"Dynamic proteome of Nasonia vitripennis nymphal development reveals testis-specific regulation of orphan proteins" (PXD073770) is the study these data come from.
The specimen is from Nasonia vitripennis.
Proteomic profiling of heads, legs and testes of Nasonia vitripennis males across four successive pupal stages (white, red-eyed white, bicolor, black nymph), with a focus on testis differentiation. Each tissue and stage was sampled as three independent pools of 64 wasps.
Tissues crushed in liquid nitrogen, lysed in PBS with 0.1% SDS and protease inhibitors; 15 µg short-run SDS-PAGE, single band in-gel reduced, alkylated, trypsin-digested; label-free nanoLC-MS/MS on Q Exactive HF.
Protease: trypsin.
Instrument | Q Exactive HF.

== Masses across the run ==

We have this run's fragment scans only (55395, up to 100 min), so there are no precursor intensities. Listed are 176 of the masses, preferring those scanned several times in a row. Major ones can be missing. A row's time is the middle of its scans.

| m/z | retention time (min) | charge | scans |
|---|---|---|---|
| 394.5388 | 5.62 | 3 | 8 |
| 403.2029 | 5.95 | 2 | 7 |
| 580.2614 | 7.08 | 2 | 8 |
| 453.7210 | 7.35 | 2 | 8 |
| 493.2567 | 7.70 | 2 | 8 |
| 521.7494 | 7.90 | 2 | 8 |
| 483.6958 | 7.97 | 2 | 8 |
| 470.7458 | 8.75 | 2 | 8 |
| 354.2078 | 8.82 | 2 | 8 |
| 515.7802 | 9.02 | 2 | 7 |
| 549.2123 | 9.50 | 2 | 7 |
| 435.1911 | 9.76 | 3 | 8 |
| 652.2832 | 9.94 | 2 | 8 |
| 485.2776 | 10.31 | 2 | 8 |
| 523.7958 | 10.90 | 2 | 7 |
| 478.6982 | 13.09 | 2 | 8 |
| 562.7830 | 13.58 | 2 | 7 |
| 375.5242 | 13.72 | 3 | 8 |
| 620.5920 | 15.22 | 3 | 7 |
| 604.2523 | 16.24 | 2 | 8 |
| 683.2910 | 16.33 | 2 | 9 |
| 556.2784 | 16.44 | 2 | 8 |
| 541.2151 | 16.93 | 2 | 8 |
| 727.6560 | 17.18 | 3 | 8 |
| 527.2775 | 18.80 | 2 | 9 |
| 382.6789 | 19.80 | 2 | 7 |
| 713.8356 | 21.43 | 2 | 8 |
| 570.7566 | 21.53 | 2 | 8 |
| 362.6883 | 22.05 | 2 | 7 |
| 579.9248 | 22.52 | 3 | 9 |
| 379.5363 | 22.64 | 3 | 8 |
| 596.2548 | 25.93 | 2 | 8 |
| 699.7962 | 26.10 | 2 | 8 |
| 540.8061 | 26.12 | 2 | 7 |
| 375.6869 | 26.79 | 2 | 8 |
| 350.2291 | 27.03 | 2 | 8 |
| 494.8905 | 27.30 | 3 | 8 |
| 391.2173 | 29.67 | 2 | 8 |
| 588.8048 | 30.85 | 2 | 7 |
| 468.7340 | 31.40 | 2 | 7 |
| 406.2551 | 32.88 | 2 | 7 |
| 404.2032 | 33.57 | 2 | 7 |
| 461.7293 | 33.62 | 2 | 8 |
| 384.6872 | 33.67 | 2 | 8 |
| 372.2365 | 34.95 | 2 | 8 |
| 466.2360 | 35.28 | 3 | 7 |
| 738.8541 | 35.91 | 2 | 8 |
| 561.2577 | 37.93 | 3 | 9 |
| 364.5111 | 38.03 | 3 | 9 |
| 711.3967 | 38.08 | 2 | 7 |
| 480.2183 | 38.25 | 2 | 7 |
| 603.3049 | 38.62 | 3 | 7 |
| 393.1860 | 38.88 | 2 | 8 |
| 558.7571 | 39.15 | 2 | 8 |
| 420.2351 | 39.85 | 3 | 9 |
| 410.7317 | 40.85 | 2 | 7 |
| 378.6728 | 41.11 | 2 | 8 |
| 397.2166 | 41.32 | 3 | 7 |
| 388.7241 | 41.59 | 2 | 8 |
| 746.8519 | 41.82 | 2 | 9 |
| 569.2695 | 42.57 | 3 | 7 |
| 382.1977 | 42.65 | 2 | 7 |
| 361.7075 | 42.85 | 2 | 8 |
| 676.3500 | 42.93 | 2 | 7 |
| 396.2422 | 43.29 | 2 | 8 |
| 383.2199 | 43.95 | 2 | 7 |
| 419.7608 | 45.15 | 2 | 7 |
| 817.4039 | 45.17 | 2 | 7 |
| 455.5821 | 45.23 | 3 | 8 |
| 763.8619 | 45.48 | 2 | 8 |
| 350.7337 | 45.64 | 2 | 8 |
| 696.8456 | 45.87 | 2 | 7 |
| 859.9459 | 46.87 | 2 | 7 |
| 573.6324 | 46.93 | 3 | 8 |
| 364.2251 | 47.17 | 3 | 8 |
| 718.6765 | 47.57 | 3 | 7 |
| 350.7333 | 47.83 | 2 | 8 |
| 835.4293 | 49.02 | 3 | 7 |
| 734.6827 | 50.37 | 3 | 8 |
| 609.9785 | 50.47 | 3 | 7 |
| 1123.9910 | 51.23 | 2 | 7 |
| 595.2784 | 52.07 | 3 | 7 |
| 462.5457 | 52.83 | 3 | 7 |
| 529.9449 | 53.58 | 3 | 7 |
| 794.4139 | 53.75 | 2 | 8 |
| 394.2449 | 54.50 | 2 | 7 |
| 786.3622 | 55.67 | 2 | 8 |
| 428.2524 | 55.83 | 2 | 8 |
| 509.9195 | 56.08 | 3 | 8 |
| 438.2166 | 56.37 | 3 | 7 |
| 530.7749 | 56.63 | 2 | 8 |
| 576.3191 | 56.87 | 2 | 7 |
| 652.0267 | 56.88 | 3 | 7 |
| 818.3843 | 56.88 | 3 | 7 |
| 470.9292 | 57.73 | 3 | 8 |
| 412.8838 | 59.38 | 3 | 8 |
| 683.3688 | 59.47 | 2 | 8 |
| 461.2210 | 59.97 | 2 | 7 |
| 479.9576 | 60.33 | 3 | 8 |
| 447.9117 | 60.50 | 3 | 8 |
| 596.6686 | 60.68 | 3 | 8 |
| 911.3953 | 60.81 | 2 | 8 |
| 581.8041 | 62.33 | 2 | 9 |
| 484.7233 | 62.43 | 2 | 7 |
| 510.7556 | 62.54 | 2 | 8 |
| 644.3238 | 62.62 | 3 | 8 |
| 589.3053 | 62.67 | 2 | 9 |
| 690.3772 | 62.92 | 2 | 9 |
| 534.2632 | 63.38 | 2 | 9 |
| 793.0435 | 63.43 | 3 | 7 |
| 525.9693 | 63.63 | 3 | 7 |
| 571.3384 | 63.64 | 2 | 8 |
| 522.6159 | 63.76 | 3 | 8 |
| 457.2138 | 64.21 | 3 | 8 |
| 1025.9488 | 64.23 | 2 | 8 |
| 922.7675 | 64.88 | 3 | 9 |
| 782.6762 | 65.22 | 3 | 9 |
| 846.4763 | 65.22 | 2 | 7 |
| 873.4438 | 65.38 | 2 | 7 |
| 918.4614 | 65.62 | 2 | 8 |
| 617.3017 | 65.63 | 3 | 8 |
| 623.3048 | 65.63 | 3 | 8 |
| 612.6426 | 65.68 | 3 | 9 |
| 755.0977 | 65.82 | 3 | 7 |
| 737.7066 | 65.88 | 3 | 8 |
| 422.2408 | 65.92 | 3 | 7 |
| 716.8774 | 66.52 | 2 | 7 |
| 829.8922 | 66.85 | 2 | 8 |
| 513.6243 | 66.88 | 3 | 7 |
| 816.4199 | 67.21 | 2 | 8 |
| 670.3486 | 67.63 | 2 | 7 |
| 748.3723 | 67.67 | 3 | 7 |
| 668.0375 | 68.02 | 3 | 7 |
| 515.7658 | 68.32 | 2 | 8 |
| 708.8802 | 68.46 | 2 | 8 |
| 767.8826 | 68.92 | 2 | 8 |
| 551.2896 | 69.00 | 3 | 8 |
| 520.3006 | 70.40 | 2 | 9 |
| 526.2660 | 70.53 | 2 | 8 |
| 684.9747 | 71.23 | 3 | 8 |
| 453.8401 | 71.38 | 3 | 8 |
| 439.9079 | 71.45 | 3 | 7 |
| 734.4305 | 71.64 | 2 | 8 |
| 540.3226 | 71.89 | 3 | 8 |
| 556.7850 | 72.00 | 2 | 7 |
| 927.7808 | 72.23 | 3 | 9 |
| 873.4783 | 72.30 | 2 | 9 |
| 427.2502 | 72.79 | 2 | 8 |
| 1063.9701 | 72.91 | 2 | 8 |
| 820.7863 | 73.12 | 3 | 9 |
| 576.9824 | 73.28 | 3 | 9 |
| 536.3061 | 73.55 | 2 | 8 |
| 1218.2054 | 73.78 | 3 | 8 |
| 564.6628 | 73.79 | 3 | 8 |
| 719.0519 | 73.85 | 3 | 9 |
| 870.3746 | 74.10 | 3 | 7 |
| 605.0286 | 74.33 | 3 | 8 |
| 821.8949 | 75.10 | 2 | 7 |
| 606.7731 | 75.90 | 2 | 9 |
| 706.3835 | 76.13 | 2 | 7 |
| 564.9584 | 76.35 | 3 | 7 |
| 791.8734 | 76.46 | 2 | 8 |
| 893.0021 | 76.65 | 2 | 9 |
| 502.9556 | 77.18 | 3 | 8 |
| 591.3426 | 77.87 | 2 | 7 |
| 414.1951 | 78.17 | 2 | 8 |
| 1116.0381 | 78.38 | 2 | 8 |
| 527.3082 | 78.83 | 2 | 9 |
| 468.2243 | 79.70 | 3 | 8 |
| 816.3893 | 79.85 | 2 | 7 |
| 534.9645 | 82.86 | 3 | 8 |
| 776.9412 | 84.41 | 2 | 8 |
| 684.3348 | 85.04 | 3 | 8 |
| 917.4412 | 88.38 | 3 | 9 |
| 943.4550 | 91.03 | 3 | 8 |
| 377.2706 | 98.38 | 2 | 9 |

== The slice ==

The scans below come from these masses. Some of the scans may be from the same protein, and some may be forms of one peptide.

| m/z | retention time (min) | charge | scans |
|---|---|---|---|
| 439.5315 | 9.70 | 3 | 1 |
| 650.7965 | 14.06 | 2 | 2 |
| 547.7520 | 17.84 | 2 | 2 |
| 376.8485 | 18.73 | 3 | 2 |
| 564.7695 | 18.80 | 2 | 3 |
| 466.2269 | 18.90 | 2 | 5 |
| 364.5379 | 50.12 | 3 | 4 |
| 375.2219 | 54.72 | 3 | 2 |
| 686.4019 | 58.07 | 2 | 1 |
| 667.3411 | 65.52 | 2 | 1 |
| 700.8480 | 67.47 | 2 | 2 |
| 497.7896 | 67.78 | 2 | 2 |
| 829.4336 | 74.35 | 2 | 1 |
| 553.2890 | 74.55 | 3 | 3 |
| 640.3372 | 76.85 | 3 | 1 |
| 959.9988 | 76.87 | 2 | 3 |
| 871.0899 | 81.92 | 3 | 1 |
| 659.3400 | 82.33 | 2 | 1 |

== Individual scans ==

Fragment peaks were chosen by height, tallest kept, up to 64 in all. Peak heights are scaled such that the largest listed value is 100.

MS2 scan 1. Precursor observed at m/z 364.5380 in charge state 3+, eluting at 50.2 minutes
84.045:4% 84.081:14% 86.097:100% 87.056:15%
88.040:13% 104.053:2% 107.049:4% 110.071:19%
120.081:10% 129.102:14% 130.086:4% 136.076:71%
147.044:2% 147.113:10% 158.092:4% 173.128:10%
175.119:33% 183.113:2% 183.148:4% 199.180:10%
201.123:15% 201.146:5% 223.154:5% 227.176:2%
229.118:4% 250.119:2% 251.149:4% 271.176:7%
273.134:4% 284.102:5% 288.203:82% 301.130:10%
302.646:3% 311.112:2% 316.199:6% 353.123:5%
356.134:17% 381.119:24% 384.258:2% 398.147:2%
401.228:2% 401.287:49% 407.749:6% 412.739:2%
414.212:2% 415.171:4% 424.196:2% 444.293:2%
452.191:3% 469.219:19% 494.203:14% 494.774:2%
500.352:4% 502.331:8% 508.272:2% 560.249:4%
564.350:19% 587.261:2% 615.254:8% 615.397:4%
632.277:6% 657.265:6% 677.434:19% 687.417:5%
Labelled peaks:
86.097 imm(L/I)
288.203 y2+
136.076 imm(Y)
401.287 y3+
175.119 y1+
677.434 y5+
110.071 imm(H)
564.350 y4+
87.056 a1+
301.130 int YH
199.180 int LL-CO
271.176 y2-NH3+
407.749 y6++
201.146 y3++
223.154 int HI-CO
415.171 b3+
251.149 int HI
158.092 y1-NH3+
273.134 int YH-CO
398.147 b3-NH3+
384.258 y3-NH3+
250.119 a2+
414.212 int YHI
227.176 int LL
Best match: NYHIYLLR 0.99
From: Aspartate aminotransferase (100120655, A0A7M7HB28)

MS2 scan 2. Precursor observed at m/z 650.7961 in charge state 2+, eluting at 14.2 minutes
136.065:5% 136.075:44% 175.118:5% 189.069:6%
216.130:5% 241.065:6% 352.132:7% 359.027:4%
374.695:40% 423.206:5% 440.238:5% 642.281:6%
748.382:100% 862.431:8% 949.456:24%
Labelled peaks:
748.382 y7+
136.075 imm(Y)
374.695 y7++
949.456 y9+
862.431 y8+
352.132 b3+
189.069 b2+
642.281 precursor-NH3++
440.238 y4+
175.118 y1+
423.206 y4-NH3+
Best match: GMYSNPPNHGAR 0.99
From: Aspartate aminotransferase (100120655, A0A7M7HB28)

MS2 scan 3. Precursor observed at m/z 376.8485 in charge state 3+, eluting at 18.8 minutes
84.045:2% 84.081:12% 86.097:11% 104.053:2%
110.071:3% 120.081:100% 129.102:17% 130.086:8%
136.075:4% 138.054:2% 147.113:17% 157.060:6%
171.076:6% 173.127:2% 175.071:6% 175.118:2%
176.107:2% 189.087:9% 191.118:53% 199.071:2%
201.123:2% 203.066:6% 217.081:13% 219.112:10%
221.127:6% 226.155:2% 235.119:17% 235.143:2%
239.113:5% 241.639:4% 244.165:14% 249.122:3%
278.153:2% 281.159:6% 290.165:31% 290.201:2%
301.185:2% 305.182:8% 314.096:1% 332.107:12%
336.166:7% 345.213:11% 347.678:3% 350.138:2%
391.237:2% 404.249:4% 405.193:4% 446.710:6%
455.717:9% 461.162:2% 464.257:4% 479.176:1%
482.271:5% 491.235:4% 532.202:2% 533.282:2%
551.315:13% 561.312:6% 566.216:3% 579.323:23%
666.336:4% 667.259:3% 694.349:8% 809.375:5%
Labelled peaks:
120.081 imm(F)
191.118 a2+
290.165 y5++
579.323 y5+
147.113 y1+
129.102 y1-H2O+
235.119 int PH
244.165 y2+
217.081 int TD
332.107 int TDD
84.081 imm(K-NH3)
345.213 y3+
219.112 b2+
455.717 y8++
189.087 int TD-CO
694.349 y6+
130.086 y1-NH3+
336.166 int PHT
281.159 y5-H2O++
561.312 y5-H2O+
221.127 int FT-CO
446.710 y8-H2O++
482.271 y4+
239.113 int HT
809.375 y7+
241.639 y4++
464.257 y4-H2O+
405.193 y7++
110.071 imm(H)
347.678 y6++
249.122 int FT
532.202 b5-H2O+
199.071 int TD-H2O
226.155 y2-H2O+
479.176 int FTDD
314.096 int TDD-H2O
Best match: AFTDDPHTPK 0.99
From: Aspartate aminotransferase (100120655, A0A7M7HB28)

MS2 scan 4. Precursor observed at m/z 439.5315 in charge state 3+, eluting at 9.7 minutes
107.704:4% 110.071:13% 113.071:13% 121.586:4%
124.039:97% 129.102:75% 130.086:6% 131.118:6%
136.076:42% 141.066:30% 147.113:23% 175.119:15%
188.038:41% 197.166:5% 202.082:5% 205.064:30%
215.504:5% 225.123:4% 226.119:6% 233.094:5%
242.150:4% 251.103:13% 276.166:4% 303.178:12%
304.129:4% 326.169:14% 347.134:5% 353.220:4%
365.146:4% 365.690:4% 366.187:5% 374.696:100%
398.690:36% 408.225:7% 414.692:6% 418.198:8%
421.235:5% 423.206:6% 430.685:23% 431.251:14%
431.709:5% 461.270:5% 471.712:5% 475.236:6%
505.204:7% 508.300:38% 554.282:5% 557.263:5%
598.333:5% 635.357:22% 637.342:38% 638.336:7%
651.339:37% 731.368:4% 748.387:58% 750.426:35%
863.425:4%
Against scan 2, the neutral mass is about 16.00 Da heavier. The peaks in common include that scan's y1+, y7+ and y7++. Shifted by that mass: that scan's b2+ to 205.064.
Labelled peaks:
374.696 y7++
748.387 y7+
136.076 imm(Y)
651.339 y6+
141.066 b2-CH4SO+
205.064 b2+
175.119 y1+
326.169 y6++
110.071 imm(H)
303.178 y3+
418.198 precursor-CH4SO+++
505.204 b5-CH4SO+
423.206 y4-NH3+
475.236 y9++
366.187 y7-NH3++
554.282 y5+
347.134 int YSN-H2O
304.129 b3-CH4SO+
731.368 y7-NH3+
365.146 int YSN
Best match: GM[Oxidation]YSNPPNHGAR 0.99
From: Aspartate aminotransferase (100120655, A0A7M7HB28)

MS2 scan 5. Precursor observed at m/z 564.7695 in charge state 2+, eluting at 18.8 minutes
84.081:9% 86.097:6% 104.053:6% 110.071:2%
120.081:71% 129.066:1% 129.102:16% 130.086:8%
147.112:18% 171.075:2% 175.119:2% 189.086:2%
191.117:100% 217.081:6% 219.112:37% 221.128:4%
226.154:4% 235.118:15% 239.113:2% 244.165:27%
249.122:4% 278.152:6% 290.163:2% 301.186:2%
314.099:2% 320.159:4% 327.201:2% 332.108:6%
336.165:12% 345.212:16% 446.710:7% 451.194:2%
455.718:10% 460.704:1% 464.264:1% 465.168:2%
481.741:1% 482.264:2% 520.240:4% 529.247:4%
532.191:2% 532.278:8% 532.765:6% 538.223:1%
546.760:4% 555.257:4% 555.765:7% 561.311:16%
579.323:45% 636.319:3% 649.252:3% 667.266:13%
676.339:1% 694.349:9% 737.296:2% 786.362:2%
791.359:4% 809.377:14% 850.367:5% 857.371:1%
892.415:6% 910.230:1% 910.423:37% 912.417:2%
Same neutral mass as scan 3, at another charge and at about the same time. Shared peaks include that scan's y1+, y2+, y3+, y5+, y5++, y6+, y7+ and y8++.
Labelled peaks:
191.117 a2+
120.081 imm(F)
579.323 y5+
219.112 b2+
910.423 y8+
244.165 y2+
147.112 y1+
129.102 y1-H2O+
561.311 y5-H2O+
345.212 y3+
235.118 int PH
809.377 y7+
336.165 int PHT
455.718 y8++
694.349 y6+
84.081 imm(K-NH3)
130.086 y1-NH3+
446.710 y8-H2O++
555.765 precursor-H2O++
892.415 y8-H2O+
332.108 int TDD
217.081 int TD
249.122 int FT
529.247 y9++
226.154 y2-H2O+
320.159 b3+
520.240 y9-H2O++
221.128 int FT-CO
791.359 y7-H2O+
465.168 int DDPH
110.071 imm(H)
327.201 y3-H2O+
314.099 int TDD-H2O
451.194 int DPHT
189.086 int TD-CO
239.113 int HT
290.163 y5++
676.339 y6-H2O+
464.264 y4-H2O+
Best match: AFTDDPHTPK 0.99
From: Aspartate aminotransferase (100120655, A0A7M7HB28)

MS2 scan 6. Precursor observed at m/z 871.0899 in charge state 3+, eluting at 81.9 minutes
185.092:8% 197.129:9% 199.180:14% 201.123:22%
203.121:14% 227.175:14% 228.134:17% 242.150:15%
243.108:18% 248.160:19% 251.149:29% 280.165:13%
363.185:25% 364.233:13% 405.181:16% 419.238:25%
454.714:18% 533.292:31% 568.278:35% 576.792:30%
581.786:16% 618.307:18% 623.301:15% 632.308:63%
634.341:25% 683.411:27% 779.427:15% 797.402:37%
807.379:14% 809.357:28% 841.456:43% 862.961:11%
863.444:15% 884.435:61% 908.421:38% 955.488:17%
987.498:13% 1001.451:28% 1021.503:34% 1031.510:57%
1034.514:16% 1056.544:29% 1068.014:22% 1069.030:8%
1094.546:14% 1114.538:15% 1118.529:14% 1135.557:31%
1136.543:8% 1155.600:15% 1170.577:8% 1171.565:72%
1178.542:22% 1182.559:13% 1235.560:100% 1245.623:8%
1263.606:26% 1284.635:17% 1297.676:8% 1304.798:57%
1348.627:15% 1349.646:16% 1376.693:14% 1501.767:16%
Labelled peaks:
1235.560 y11+
1171.565 y11-CH4SO+
632.308 b11++
884.435 y8+
1031.510 y9+
908.421 b8+
797.402 y7+
568.278 b10++
1021.503 b9+
533.292 y5+
1135.557 b10+
809.357 b7+
1263.606 b11+
634.341 y6+
363.185 y3+
1178.542 y10+
201.123 int LS
243.108 int NQ
454.714 b8++
228.134 a3+
405.181 b7++
1114.538 y10-CH4SO+
623.301 b11-H2O++
1348.627 y12+
1376.693 b12+
1118.529 b10-NH3+
Best match: TPGTWEHVINQIGM[Oxidation]FSYTGLSEK 0.99
From: Aspartate aminotransferase (100120655, A0A7M7HB28)
Probably mixed in: QLFAQVTNPPIDPFR, 2+, precursor 871.97. Ions: b2+ 242.150, y3+ 419.238, y7+ 841.456, y9+ 1056.544, y13+ 1501.767

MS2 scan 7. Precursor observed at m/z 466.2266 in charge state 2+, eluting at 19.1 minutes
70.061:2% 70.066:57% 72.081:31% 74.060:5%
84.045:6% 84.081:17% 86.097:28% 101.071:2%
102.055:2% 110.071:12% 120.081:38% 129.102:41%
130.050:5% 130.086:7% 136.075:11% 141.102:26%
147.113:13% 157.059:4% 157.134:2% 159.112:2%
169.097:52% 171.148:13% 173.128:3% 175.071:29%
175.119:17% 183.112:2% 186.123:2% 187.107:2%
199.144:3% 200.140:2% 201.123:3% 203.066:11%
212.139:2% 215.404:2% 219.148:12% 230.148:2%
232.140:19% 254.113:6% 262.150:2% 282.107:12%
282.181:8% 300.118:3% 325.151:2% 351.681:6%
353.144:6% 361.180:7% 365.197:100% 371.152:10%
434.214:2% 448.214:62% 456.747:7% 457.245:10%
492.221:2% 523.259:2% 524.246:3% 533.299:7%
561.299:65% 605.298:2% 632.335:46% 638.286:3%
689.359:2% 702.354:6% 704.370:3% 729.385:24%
Labelled peaks:
365.197 y7++
561.299 y5+
448.214 y4+
70.066 imm(P)
169.097 int PA
632.335 y6+
175.071 a2+
86.097 imm(L/I)
141.102 int PA-CO
729.385 y7+
232.140 y2+
175.119 y1+
282.107 b3-H2O+
203.066 b2+
371.152 b4+
282.181 int PAI
361.180 y3+
84.045 imm(E-H2O)
353.144 b4-H2O+
201.123 int IS
300.118 b3+
173.128 int IS-CO
183.112 int IS-H2O
102.055 imm(E)
Best match: DSPAISEGR 0.99
From: Aspartate aminotransferase (100120655, A0A7M7HB28)

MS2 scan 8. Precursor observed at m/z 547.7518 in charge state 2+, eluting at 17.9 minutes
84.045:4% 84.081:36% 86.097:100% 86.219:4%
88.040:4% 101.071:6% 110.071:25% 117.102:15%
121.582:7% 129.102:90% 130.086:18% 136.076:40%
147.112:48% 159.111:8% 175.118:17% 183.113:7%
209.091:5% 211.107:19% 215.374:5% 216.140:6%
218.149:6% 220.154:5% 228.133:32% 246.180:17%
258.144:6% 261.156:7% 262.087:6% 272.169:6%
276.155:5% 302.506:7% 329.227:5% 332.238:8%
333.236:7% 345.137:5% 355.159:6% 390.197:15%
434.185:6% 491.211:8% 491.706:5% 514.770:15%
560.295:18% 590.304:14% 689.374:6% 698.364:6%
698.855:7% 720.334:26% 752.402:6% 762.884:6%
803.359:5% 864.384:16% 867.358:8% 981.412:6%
Labelled peaks:
86.097 imm(L/I)
129.102 y1-H2O+
147.112 y1+
84.081 imm(K-NH3)
228.133 b2+
720.334 y6+
211.107 b2-NH3+
130.086 y1-NH3+
560.295 y5+
390.197 y3+
867.358 y7+
491.211 y8++
258.144 y2-H2O+
434.185 y7++
262.087 int NM[Oxidation]
981.412 y8+
276.155 y2+
84.045 imm(E-H2O)
Best match: INM[Oxidation]C[Carbamidomethyl]GINEK 0.99
From: Aspartate aminotransferase (100120655, A0A7M7HB28)

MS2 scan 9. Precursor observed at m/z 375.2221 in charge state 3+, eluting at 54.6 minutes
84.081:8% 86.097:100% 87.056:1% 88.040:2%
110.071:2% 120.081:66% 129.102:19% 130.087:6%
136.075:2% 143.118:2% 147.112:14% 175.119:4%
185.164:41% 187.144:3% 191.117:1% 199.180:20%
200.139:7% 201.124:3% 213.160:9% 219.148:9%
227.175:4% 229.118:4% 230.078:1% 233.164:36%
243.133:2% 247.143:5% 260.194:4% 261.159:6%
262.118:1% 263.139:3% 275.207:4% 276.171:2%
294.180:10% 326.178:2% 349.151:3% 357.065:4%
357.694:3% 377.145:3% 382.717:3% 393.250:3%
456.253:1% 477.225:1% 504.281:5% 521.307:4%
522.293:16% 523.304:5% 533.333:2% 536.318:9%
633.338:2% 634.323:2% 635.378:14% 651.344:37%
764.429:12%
Labelled peaks:
86.097 imm(L/I)
120.081 imm(F)
185.164 a2+
651.344 y6+
233.164 int FL-CO
129.102 y1-H2O+
147.112 y1+
764.429 y7+
536.318 y5+
219.148 int VF-CO
213.160 b2+
84.081 imm(K-NH3)
130.087 y1-NH3+
261.159 int FL
247.143 int VF
229.118 int LN[Deamidated]
275.207 y2+
382.717 y7++
377.145 int N[Deamidated]GGF
201.124 int LN[Deamidated]-CO
326.178 y6++
276.171 int FK
634.323 y6-NH3+
262.118 int GGF
230.078 int N[Deamidated]GG
456.253 y8++
Best match: LVFLN[Deamidated]GGFKK 0.99
From: Aspartate aminotransferase (100120655, A0A7M7HB28)

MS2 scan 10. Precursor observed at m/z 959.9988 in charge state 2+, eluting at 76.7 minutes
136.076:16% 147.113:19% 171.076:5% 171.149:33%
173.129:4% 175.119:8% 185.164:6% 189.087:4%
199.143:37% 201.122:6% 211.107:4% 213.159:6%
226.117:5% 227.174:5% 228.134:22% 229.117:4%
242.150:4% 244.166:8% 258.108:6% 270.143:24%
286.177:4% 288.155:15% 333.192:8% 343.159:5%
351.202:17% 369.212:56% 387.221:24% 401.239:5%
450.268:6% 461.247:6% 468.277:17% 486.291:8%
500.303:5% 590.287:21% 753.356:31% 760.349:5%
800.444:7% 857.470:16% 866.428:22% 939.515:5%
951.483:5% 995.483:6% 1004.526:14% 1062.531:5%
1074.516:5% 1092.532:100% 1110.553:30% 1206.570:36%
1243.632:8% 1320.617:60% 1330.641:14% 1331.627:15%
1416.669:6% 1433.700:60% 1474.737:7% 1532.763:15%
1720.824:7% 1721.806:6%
Labelled peaks:
1092.532 y8+
1320.617 y10+
1433.700 y11+
369.212 b4-H2O+
199.143 b2+
1206.570 y9+
171.149 a2+
753.356 y5+
270.143 int VST-H2O
387.221 b4+
866.428 y6+
228.134 int LN
590.287 y4+
147.113 y1+
468.277 b5-H2O+
136.076 imm(Y)
1532.763 y12+
288.155 int VST
333.192 y2+
486.291 b5+
1720.824 y14+
201.122 int TV
461.247 y3+
213.159 int VL
1416.669 y11-NH3+
995.483 y7+
258.108 int EQ
185.164 int VL-CO
1074.516 y8-H2O+
401.239 int STVL
171.076 int ST-H2O
951.483 precursor-NH3++
760.349 int PELYEQ
286.177 b3+
189.087 int ST
173.129 int TV-CO
Best match: VVSTVLNNPELYEQWK 0.99
From: Aspartate aminotransferase (100120655, A0A7M7HB28)

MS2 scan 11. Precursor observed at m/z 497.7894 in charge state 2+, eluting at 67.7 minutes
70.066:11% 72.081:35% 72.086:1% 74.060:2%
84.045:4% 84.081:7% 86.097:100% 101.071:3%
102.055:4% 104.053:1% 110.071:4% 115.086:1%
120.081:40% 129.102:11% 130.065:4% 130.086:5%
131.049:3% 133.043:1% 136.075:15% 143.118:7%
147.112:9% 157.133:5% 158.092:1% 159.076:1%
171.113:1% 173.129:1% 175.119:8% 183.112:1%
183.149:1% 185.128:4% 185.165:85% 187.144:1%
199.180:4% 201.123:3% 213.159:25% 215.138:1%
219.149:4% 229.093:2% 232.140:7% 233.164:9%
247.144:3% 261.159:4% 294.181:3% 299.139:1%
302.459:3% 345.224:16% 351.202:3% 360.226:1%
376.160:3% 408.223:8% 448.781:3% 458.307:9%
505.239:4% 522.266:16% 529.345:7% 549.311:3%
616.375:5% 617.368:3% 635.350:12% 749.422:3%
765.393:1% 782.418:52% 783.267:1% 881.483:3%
Relative to scan 9, the neutral mass is about 129.08 Da lighter. Recurring here: scan 9's b2+ and y1+. Moved by the same mass: scan 9's y6+ to 522.266 (y5+ here), y7+ to 635.350 (y6+ here).
Labelled peaks:
86.097 imm(L/I)
185.165 a2+
782.418 y7+
120.081 imm(F)
72.081 imm(V)
213.159 b2+
522.266 y5+
635.350 y6+
129.102 y1-H2O+
233.164 int FL-CO
147.112 y1+
408.223 y4+
84.081 imm(K-NH3)
130.086 y1-NH3+
219.149 int VF-CO
505.239 y5-NH3+
261.159 int FL
351.202 y3+
294.181 y2+
376.160 int NGGF
881.483 y8+
247.144 int VF
229.093 int NGG
765.393 y7-NH3+
360.226 b3+
Best match: LVFLNGGFK 0.99
From: Aspartate aminotransferase (100120655, A0A7M7HB28)

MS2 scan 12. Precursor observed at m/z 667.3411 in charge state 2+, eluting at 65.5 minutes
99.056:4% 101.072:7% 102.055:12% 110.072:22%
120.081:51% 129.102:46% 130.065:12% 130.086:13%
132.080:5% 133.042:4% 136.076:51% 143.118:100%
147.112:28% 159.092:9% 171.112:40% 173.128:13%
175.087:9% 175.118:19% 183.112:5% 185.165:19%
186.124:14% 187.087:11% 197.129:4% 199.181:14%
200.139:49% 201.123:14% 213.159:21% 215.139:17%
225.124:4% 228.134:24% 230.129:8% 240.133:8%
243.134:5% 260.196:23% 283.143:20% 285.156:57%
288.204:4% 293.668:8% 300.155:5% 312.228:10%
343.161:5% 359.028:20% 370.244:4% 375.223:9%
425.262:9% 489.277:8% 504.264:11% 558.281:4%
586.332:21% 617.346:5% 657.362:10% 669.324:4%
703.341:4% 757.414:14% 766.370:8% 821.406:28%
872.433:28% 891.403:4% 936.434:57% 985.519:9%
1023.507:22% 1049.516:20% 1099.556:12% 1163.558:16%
Labelled peaks:
143.118 a2+
936.434 y8+
285.156 b3+
129.102 y1-H2O+
171.112 b2+
147.112 y1+
821.406 y7+
872.433 y8-CH4SO+
260.196 y2+
1049.516 y9+
1163.558 y10+
130.086 y1-NH3+
1099.556 y10-CH4SO+
102.055 imm(E)
504.264 y4+
375.223 y3+
985.519 y9-CH4SO+
617.346 y5+
343.161 int NLD
Best match: GINLDGM[Oxidation]LEDLK 0.90
From: Aspartate aminotransferase (100120655, A0A7M7HB28)

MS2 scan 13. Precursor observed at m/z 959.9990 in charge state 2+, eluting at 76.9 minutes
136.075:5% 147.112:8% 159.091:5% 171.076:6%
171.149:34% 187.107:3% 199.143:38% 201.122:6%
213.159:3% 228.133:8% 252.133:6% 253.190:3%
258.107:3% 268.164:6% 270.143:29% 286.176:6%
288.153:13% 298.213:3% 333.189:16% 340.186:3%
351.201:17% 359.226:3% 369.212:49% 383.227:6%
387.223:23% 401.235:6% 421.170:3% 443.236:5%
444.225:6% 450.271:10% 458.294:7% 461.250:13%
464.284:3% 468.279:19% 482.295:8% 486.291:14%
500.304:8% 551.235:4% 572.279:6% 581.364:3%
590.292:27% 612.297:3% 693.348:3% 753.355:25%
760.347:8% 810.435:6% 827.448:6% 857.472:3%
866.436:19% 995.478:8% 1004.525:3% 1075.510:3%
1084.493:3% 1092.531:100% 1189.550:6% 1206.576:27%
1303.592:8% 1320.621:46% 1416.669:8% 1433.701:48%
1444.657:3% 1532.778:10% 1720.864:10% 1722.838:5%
The same precursor as scan 10 and at about the same time. Recurring here: that scan's y5+, y6+, y7+, y8+, y9+, y10+, y11+ and y12+.
Labelled peaks:
1092.531 y8+
369.212 b4-H2O+
1433.701 y11+
1320.621 y10+
199.143 b2+
171.149 a2+
270.143 int VST-H2O
1206.576 y9+
590.292 y4+
753.355 y5+
387.223 b4+
866.436 y6+
468.279 b5-H2O+
333.189 y2+
486.291 b5+
461.250 y3+
288.153 int VST
1720.864 y14+
1532.778 y12+
1303.592 y10-NH3+
995.478 y7+
147.112 y1+
1416.669 y11-NH3+
228.133 int LN
760.347 int PELYEQ
458.294 a5+
286.176 b3+
401.235 int STVL
444.225 y3-NH3+
572.279 y4-H2O+
1189.550 y9-NH3+
810.435 b8-NH3+
268.164 b3-H2O+
201.122 int TV
136.075 imm(Y)
159.091 imm(W)
443.236 y3-H2O+
187.107 int VS
213.159 int VL
258.107 int EQ
340.186 int PEL
359.226 a4+
421.170 int YEQ
581.364 b6-H2O+
1075.510 y8-NH3+
Best match: VVSTVLNNPELYEQWK 0.99
From: Aspartate aminotransferase (100120655, A0A7M7HB28)

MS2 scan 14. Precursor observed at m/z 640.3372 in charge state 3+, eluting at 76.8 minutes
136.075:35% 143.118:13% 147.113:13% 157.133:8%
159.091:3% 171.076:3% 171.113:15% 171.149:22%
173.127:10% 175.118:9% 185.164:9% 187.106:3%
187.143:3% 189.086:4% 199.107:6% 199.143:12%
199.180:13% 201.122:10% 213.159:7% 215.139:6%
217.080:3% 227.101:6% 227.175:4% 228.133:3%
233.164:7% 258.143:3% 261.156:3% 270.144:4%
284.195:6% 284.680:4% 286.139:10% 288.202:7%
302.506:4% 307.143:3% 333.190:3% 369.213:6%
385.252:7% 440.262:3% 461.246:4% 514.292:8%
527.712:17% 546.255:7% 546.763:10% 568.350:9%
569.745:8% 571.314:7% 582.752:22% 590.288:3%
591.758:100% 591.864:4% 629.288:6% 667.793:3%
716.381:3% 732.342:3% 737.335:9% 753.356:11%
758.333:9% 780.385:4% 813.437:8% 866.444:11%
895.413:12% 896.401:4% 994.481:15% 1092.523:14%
Same neutral mass as scan 13, in a different charge state and at about the same time. Recurring here: that scan's b2+, y1+, y2+, y3+, y4+, y5+, y6+ and y8+.
Labelled peaks:
136.075 imm(Y)
171.149 a2+
1092.523 y8+
147.113 y1+
199.143 b2+
753.356 y5+
866.444 y6+
546.763 y8++
369.213 b4-H2O+
461.246 y3+
159.091 imm(W)
590.288 y4+
333.190 y2+
Best match: VVSTVLNNPELYEQWK 0.99
From: Aspartate aminotransferase (100120655, A0A7M7HB28)

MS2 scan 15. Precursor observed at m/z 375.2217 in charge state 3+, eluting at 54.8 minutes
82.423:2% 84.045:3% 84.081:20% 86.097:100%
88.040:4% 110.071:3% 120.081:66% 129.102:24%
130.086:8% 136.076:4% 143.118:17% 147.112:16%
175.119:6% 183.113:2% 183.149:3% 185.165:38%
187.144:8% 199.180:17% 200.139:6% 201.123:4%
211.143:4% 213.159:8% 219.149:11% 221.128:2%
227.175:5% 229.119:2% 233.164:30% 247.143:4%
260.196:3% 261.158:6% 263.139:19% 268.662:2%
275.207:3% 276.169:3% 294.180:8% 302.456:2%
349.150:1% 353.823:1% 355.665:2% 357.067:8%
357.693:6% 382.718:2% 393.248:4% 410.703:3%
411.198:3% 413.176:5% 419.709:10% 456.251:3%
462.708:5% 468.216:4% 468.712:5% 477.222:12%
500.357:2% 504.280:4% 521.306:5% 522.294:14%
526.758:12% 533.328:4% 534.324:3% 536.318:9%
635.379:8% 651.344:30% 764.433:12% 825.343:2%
Same precursor as scan 9 and at about the same time. Shared peaks include that scan's b2+, y1+, y2+, y5+, y6+, y7+, y7++ and y8++.
Labelled peaks:
86.097 imm(L/I)
120.081 imm(F)
185.165 a2+
233.164 int FL-CO
651.344 y6+
129.102 y1-H2O+
84.081 imm(K-NH3)
147.112 y1+
764.433 y7+
219.149 int VF-CO
536.318 y5+
213.159 b2+
130.086 y1-NH3+
261.158 int FL
247.143 int VF
201.123 int LN[Deamidated]-CO
456.251 y8++
275.207 y2+
276.169 int FK
229.119 int LN[Deamidated]
382.718 y7++
268.662 y5++
Best match: LVFLN[Deamidated]GGFKK 0.99
From: Aspartate aminotransferase (100120655, A0A7M7HB28)

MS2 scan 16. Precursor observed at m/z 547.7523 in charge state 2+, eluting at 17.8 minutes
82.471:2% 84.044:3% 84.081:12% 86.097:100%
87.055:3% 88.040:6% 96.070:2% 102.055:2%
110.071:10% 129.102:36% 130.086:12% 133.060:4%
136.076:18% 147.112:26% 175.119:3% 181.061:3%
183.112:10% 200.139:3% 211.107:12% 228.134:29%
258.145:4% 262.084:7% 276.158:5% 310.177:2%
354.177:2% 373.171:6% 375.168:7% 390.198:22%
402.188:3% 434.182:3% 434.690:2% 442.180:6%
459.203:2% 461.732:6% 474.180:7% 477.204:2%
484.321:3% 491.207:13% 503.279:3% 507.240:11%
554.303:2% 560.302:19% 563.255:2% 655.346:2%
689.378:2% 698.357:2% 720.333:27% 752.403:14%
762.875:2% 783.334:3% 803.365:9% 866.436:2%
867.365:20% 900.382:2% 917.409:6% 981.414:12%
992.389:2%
The same precursor as scan 8 and at about the same time. Shared peaks include scan 8's y2+, y3+, y5+, y6+, y7+, y7++, y8+ and y8++.
Labelled peaks:
86.097 imm(L/I)
129.102 y1-H2O+
228.134 b2+
720.333 y6+
147.112 y1+
390.198 y3+
867.365 y7+
560.302 y5+
491.207 y8++
130.086 y1-NH3+
211.107 b2-NH3+
84.081 imm(K-NH3)
981.414 y8+
803.365 y7-CH4SO+
375.168 b3+
262.084 int NM[Oxidation]
373.171 y3-NH3+
917.409 y8-CH4SO+
276.158 y2+
258.145 y2-H2O+
200.139 a2+
503.279 y4+
402.188 y7-CH4SO++
87.055 imm(N)
84.044 imm(E-H2O)
434.182 y7++
102.055 imm(E)
Best match: INM[Oxidation]C[Carbamidomethyl]GINEK 0.99
From: Aspartate aminotransferase (100120655, A0A7M7HB28)

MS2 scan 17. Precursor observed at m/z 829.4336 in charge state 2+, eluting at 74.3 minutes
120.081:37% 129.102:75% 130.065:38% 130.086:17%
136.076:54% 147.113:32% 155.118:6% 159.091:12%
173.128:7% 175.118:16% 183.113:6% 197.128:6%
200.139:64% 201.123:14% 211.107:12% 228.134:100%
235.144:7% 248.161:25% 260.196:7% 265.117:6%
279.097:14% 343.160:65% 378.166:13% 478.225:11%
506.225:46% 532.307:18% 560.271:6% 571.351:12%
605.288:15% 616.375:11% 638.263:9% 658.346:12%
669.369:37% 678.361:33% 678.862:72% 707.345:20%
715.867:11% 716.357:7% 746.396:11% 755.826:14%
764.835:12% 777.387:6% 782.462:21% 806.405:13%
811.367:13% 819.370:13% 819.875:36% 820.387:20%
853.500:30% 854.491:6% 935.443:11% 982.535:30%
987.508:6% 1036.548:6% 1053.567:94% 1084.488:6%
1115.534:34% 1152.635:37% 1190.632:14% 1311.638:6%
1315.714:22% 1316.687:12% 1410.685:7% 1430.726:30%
Labelled peaks:
228.134 b2+
1053.567 y10+
129.102 y1-H2O+
343.160 b3+
200.139 a2+
136.076 imm(Y)
506.225 b4+
1152.635 y11+
669.369 y6+
147.113 y1+
853.500 y8+
1430.726 y13+
982.535 y9+
248.161 y2+
1315.714 y12+
782.462 y7+
707.345 y13-NH3++
532.307 y5+
130.086 y1-NH3+
605.288 b5+
201.123 int VT
279.097 int DY
378.166 int DYV
211.107 b2-NH3+
658.346 y12++
715.867 y13++
173.128 int VT-CO
1410.685 b13+
1311.638 b12+
1036.548 y10-NH3+
183.113 int VT-H2O
Best match: NLDYVAEAIHNAVTK 0.99
From: Aspartate aminotransferase (100120655, A0A7M7HB28)

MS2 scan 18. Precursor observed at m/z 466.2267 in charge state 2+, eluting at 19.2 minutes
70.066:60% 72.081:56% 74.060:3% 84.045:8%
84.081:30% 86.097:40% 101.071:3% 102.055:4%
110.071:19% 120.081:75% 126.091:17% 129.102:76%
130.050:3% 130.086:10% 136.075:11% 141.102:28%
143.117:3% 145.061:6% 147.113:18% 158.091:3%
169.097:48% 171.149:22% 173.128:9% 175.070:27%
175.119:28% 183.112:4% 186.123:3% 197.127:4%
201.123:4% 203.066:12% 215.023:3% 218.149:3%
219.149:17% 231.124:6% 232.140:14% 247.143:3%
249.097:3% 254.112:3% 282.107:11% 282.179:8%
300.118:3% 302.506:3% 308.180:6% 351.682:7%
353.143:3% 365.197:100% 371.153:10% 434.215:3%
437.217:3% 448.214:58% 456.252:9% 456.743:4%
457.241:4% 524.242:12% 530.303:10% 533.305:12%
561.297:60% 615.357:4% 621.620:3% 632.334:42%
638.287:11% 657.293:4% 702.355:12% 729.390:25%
Same precursor as scan 7 and at about the same time. Shared peaks include that scan's b4+, y1+, y2+, y4+, y5+, y6+, y7+ and y7++.
Labelled peaks:
365.197 y7++
561.297 y5+
70.066 imm(P)
448.214 y4+
169.097 int PA
632.334 y6+
86.097 imm(L/I)
175.119 y1+
141.102 int PA-CO
175.070 a2+
729.390 y7+
232.140 y2+
203.066 b2+
282.107 b3-H2O+
371.153 b4+
173.128 int IS-CO
84.045 imm(E-H2O)
282.179 int PAI
102.055 imm(E)
183.112 int IS-H2O
201.123 int IS
353.143 b4-H2O+
158.091 y1-NH3+
300.118 b3+
Best match: DSPAISEGR 0.99
From: Aspartate aminotransferase (100120655, A0A7M7HB28)

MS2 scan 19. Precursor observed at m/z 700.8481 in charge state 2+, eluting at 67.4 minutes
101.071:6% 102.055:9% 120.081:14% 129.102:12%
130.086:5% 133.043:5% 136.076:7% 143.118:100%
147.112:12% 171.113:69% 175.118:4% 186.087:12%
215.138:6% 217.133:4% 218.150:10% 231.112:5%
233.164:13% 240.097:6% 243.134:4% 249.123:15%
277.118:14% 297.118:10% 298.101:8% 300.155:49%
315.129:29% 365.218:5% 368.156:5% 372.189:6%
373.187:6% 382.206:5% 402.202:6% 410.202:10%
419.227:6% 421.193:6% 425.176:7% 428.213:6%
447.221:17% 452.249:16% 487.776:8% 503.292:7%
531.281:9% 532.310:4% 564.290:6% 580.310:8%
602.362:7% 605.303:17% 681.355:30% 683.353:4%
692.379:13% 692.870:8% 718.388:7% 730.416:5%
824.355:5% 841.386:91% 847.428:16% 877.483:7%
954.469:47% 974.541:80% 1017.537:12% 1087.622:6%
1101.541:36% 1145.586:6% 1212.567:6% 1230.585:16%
Labelled peaks:
143.118 a2+
841.386 y7+
171.113 b2+
300.155 b3+
954.469 y8+
1101.541 y9+
681.355 y6+
447.221 b4+
1230.585 y10+
452.249 y4+
249.123 int EF-CO
277.118 int EF
120.081 imm(F)
147.112 y1+
129.102 y1-H2O+
218.150 y2+
102.055 imm(E)
580.310 y5+
1212.567 y10-H2O+
215.138 int IE-CO
421.193 y7++
101.071 imm(Q)
419.227 a4+
133.043 imm(C(cam))
365.218 y3+
824.355 y7-NH3+
130.086 y1-NH3+
243.134 int IE
Best match: GIEFIC[Carbamidomethyl]TQSFAK 0.99
From: Aspartate aminotransferase (100120655, A0A7M7HB28)

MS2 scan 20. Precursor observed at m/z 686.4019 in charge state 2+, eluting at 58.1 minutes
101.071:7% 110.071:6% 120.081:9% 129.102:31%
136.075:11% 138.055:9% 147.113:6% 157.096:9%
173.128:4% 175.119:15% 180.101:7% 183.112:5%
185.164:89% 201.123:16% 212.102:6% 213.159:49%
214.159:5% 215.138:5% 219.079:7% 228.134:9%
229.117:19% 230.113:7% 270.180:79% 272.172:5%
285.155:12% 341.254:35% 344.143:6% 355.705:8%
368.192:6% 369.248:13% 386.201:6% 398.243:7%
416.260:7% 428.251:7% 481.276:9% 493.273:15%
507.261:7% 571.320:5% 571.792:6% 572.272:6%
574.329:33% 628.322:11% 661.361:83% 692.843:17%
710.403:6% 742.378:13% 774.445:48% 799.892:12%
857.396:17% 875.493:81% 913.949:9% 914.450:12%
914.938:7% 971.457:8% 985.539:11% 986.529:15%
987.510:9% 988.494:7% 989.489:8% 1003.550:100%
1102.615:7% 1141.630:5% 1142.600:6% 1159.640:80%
Labelled peaks:
1003.550 y10+
185.164 a2+
661.361 y7+
875.493 y9+
1159.640 y12+
270.180 b3+
213.159 b2+
774.445 y8+
341.254 a4+
574.329 y6+
129.102 int GV-CO
201.123 int LS
175.119 y1+
986.529 y10-NH3+
493.273 y10-H2O++
369.248 b4+
285.155 int GVQ
985.539 y10-H2O+
228.134 int VQ
157.096 int GV
101.071 imm(Q)
1102.615 y11+
416.260 y4+
230.113 int QT
386.201 int GVQT
212.102 int QT-H2O
1141.630 y12-H2O+
183.112 int LS-H2O
215.138 int TL
571.320 y12-H2O++
173.128 int LS-CO
Best match: VIGVQTLSGTGALR 0.99
From: Aspartate aminotransferase (100120655, A0A7M7HB28)

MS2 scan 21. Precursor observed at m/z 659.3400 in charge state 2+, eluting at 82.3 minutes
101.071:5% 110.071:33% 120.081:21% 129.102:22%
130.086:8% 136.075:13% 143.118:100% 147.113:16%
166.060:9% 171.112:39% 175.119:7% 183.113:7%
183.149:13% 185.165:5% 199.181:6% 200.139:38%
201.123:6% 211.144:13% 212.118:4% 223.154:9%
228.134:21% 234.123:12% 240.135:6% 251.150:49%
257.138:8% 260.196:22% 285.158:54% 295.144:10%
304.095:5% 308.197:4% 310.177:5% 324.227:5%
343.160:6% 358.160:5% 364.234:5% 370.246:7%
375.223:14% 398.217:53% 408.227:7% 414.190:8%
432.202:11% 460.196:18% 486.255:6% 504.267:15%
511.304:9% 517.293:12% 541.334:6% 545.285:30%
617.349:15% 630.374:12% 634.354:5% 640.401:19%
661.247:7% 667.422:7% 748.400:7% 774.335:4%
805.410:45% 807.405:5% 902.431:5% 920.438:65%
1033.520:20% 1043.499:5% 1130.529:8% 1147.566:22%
Against scan 12, the neutral mass is about 16.00 Da lighter. Recurring here: that scan's b2+, b3+, y1+, y2+, y3+, y4+ and y5+. Shifted by that mass: scan 12's y7+ to 805.410, y8+ to 920.438, y9+ to 1033.520, y10+ to 1147.566.
Labelled peaks:
143.118 a2+
920.438 y8+
285.158 b3+
805.410 y7+
171.112 b2+
200.139 int IN-CO
260.196 y2+
1147.566 y10+
129.102 y1-H2O+
228.134 int IN
1033.520 y9+
147.113 y1+
617.349 y5+
504.267 y4+
375.223 y3+
130.086 y1-NH3+
1130.529 y10-NH3+
486.255 y4-H2O+
343.160 int NLD
304.095 int DGM
902.431 y8-H2O+
358.160 int LED
Best match: GINLDGMLEDLK 0.99
From: Aspartate aminotransferase (100120655, A0A7M7HB28)

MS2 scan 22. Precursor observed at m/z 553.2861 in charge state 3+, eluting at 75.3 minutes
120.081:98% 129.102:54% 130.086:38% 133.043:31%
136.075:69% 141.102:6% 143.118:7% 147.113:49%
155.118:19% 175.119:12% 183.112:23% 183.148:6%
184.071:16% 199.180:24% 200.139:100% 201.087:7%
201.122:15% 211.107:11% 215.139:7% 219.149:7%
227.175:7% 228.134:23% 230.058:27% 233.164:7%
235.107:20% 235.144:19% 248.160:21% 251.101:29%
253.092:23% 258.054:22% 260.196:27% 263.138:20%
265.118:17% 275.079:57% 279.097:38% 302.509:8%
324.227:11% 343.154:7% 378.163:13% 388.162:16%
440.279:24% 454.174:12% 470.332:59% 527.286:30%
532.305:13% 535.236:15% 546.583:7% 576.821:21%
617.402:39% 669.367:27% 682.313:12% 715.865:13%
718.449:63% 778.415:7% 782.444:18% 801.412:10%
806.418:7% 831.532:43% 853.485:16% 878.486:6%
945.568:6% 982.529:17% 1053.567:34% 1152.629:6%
The same neutral mass as scan 17, at another charge. The peaks in common include that scan's y5+, y6+, y7+, y8+, y9+, y10+, y11+ and y13++.
Labelled peaks:
200.139 a2+
136.075 imm(Y)
129.102 y1-H2O+
147.113 y1+
130.086 y1-NH3+
1053.567 y10+
527.286 y10++
669.367 y6+
228.134 b2+
576.821 y11++
248.160 y2+
782.444 y7+
982.529 y9+
853.485 y8+
201.122 y4-NH3++
715.865 y13++
532.305 y5+
378.163 int DYV
211.107 b2-NH3+
1152.629 y11+
Best match: NLDYVAEAIHNAVTK 0.90
From: Aspartate aminotransferase (100120655, A0A7M7HB28)

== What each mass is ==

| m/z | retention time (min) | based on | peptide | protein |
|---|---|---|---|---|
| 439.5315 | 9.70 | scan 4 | GM[Oxidation]YSNPPNHGAR | Aspartate aminotransferase (A0A7M7HB28) |
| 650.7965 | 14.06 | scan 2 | GMYSNPPNHGAR | Aspartate aminotransferase (A0A7M7HB28) |
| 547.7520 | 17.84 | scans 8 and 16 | INM[Oxidation]C[Carbamidomethyl]GINEK | Aspartate aminotransferase (A0A7M7HB28) |
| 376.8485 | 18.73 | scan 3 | AFTDDPHTPK | Aspartate aminotransferase (A0A7M7HB28) |
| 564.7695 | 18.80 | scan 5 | AFTDDPHTPK | Aspartate aminotransferase (A0A7M7HB28) |
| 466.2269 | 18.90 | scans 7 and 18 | DSPAISEGR | Aspartate aminotransferase (A0A7M7HB28) |
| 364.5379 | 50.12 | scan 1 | NYHIYLLR | Aspartate aminotransferase (A0A7M7HB28) |
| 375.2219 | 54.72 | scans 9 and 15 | LVFLN[Deamidated]GGFKK | Aspartate aminotransferase (A0A7M7HB28) |
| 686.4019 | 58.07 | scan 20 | VIGVQTLSGTGALR | Aspartate aminotransferase (A0A7M7HB28) |
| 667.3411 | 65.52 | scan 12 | GINLDGM[Oxidation]LEDLK | Aspartate aminotransferase (A0A7M7HB28) |
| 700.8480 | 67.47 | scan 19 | GIEFIC[Carbamidomethyl]TQSFAK | Aspartate aminotransferase (A0A7M7HB28) |
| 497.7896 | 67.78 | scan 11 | LVFLNGGFK | Aspartate aminotransferase (A0A7M7HB28) |
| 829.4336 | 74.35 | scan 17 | NLDYVAEAIHNAVTK | Aspartate aminotransferase (A0A7M7HB28) |
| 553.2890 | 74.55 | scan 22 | NLDYVAEAIHNAVTK | Aspartate aminotransferase (A0A7M7HB28) |
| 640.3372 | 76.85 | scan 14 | VVSTVLNNPELYEQWK | Aspartate aminotransferase (A0A7M7HB28) |
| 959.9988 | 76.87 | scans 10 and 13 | VVSTVLNNPELYEQWK | Aspartate aminotransferase (A0A7M7HB28) |
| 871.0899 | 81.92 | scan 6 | TPGTWEHVINQIGM[Oxidation]FSYTGLSEK | Aspartate aminotransferase (A0A7M7HB28) |
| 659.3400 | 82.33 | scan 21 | GINLDGMLEDLK | Aspartate aminotransferase (A0A7M7HB28) |

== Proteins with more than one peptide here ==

- Scans 1, 2, 3, 4, 5, 6, 7, 8, 9, 10, 11, 12, 13, 14, 15, 16, 17, 18, 19, 20, 21 and 22: 13 peptides of Aspartate aminotransferase (100120655, A0A7M7HB28). These scans cover residues 22-31, 90-112, 139-148, 161-172, 241-252, 287-314, 340-362, 370-377 and 381-404 of its 406 residues.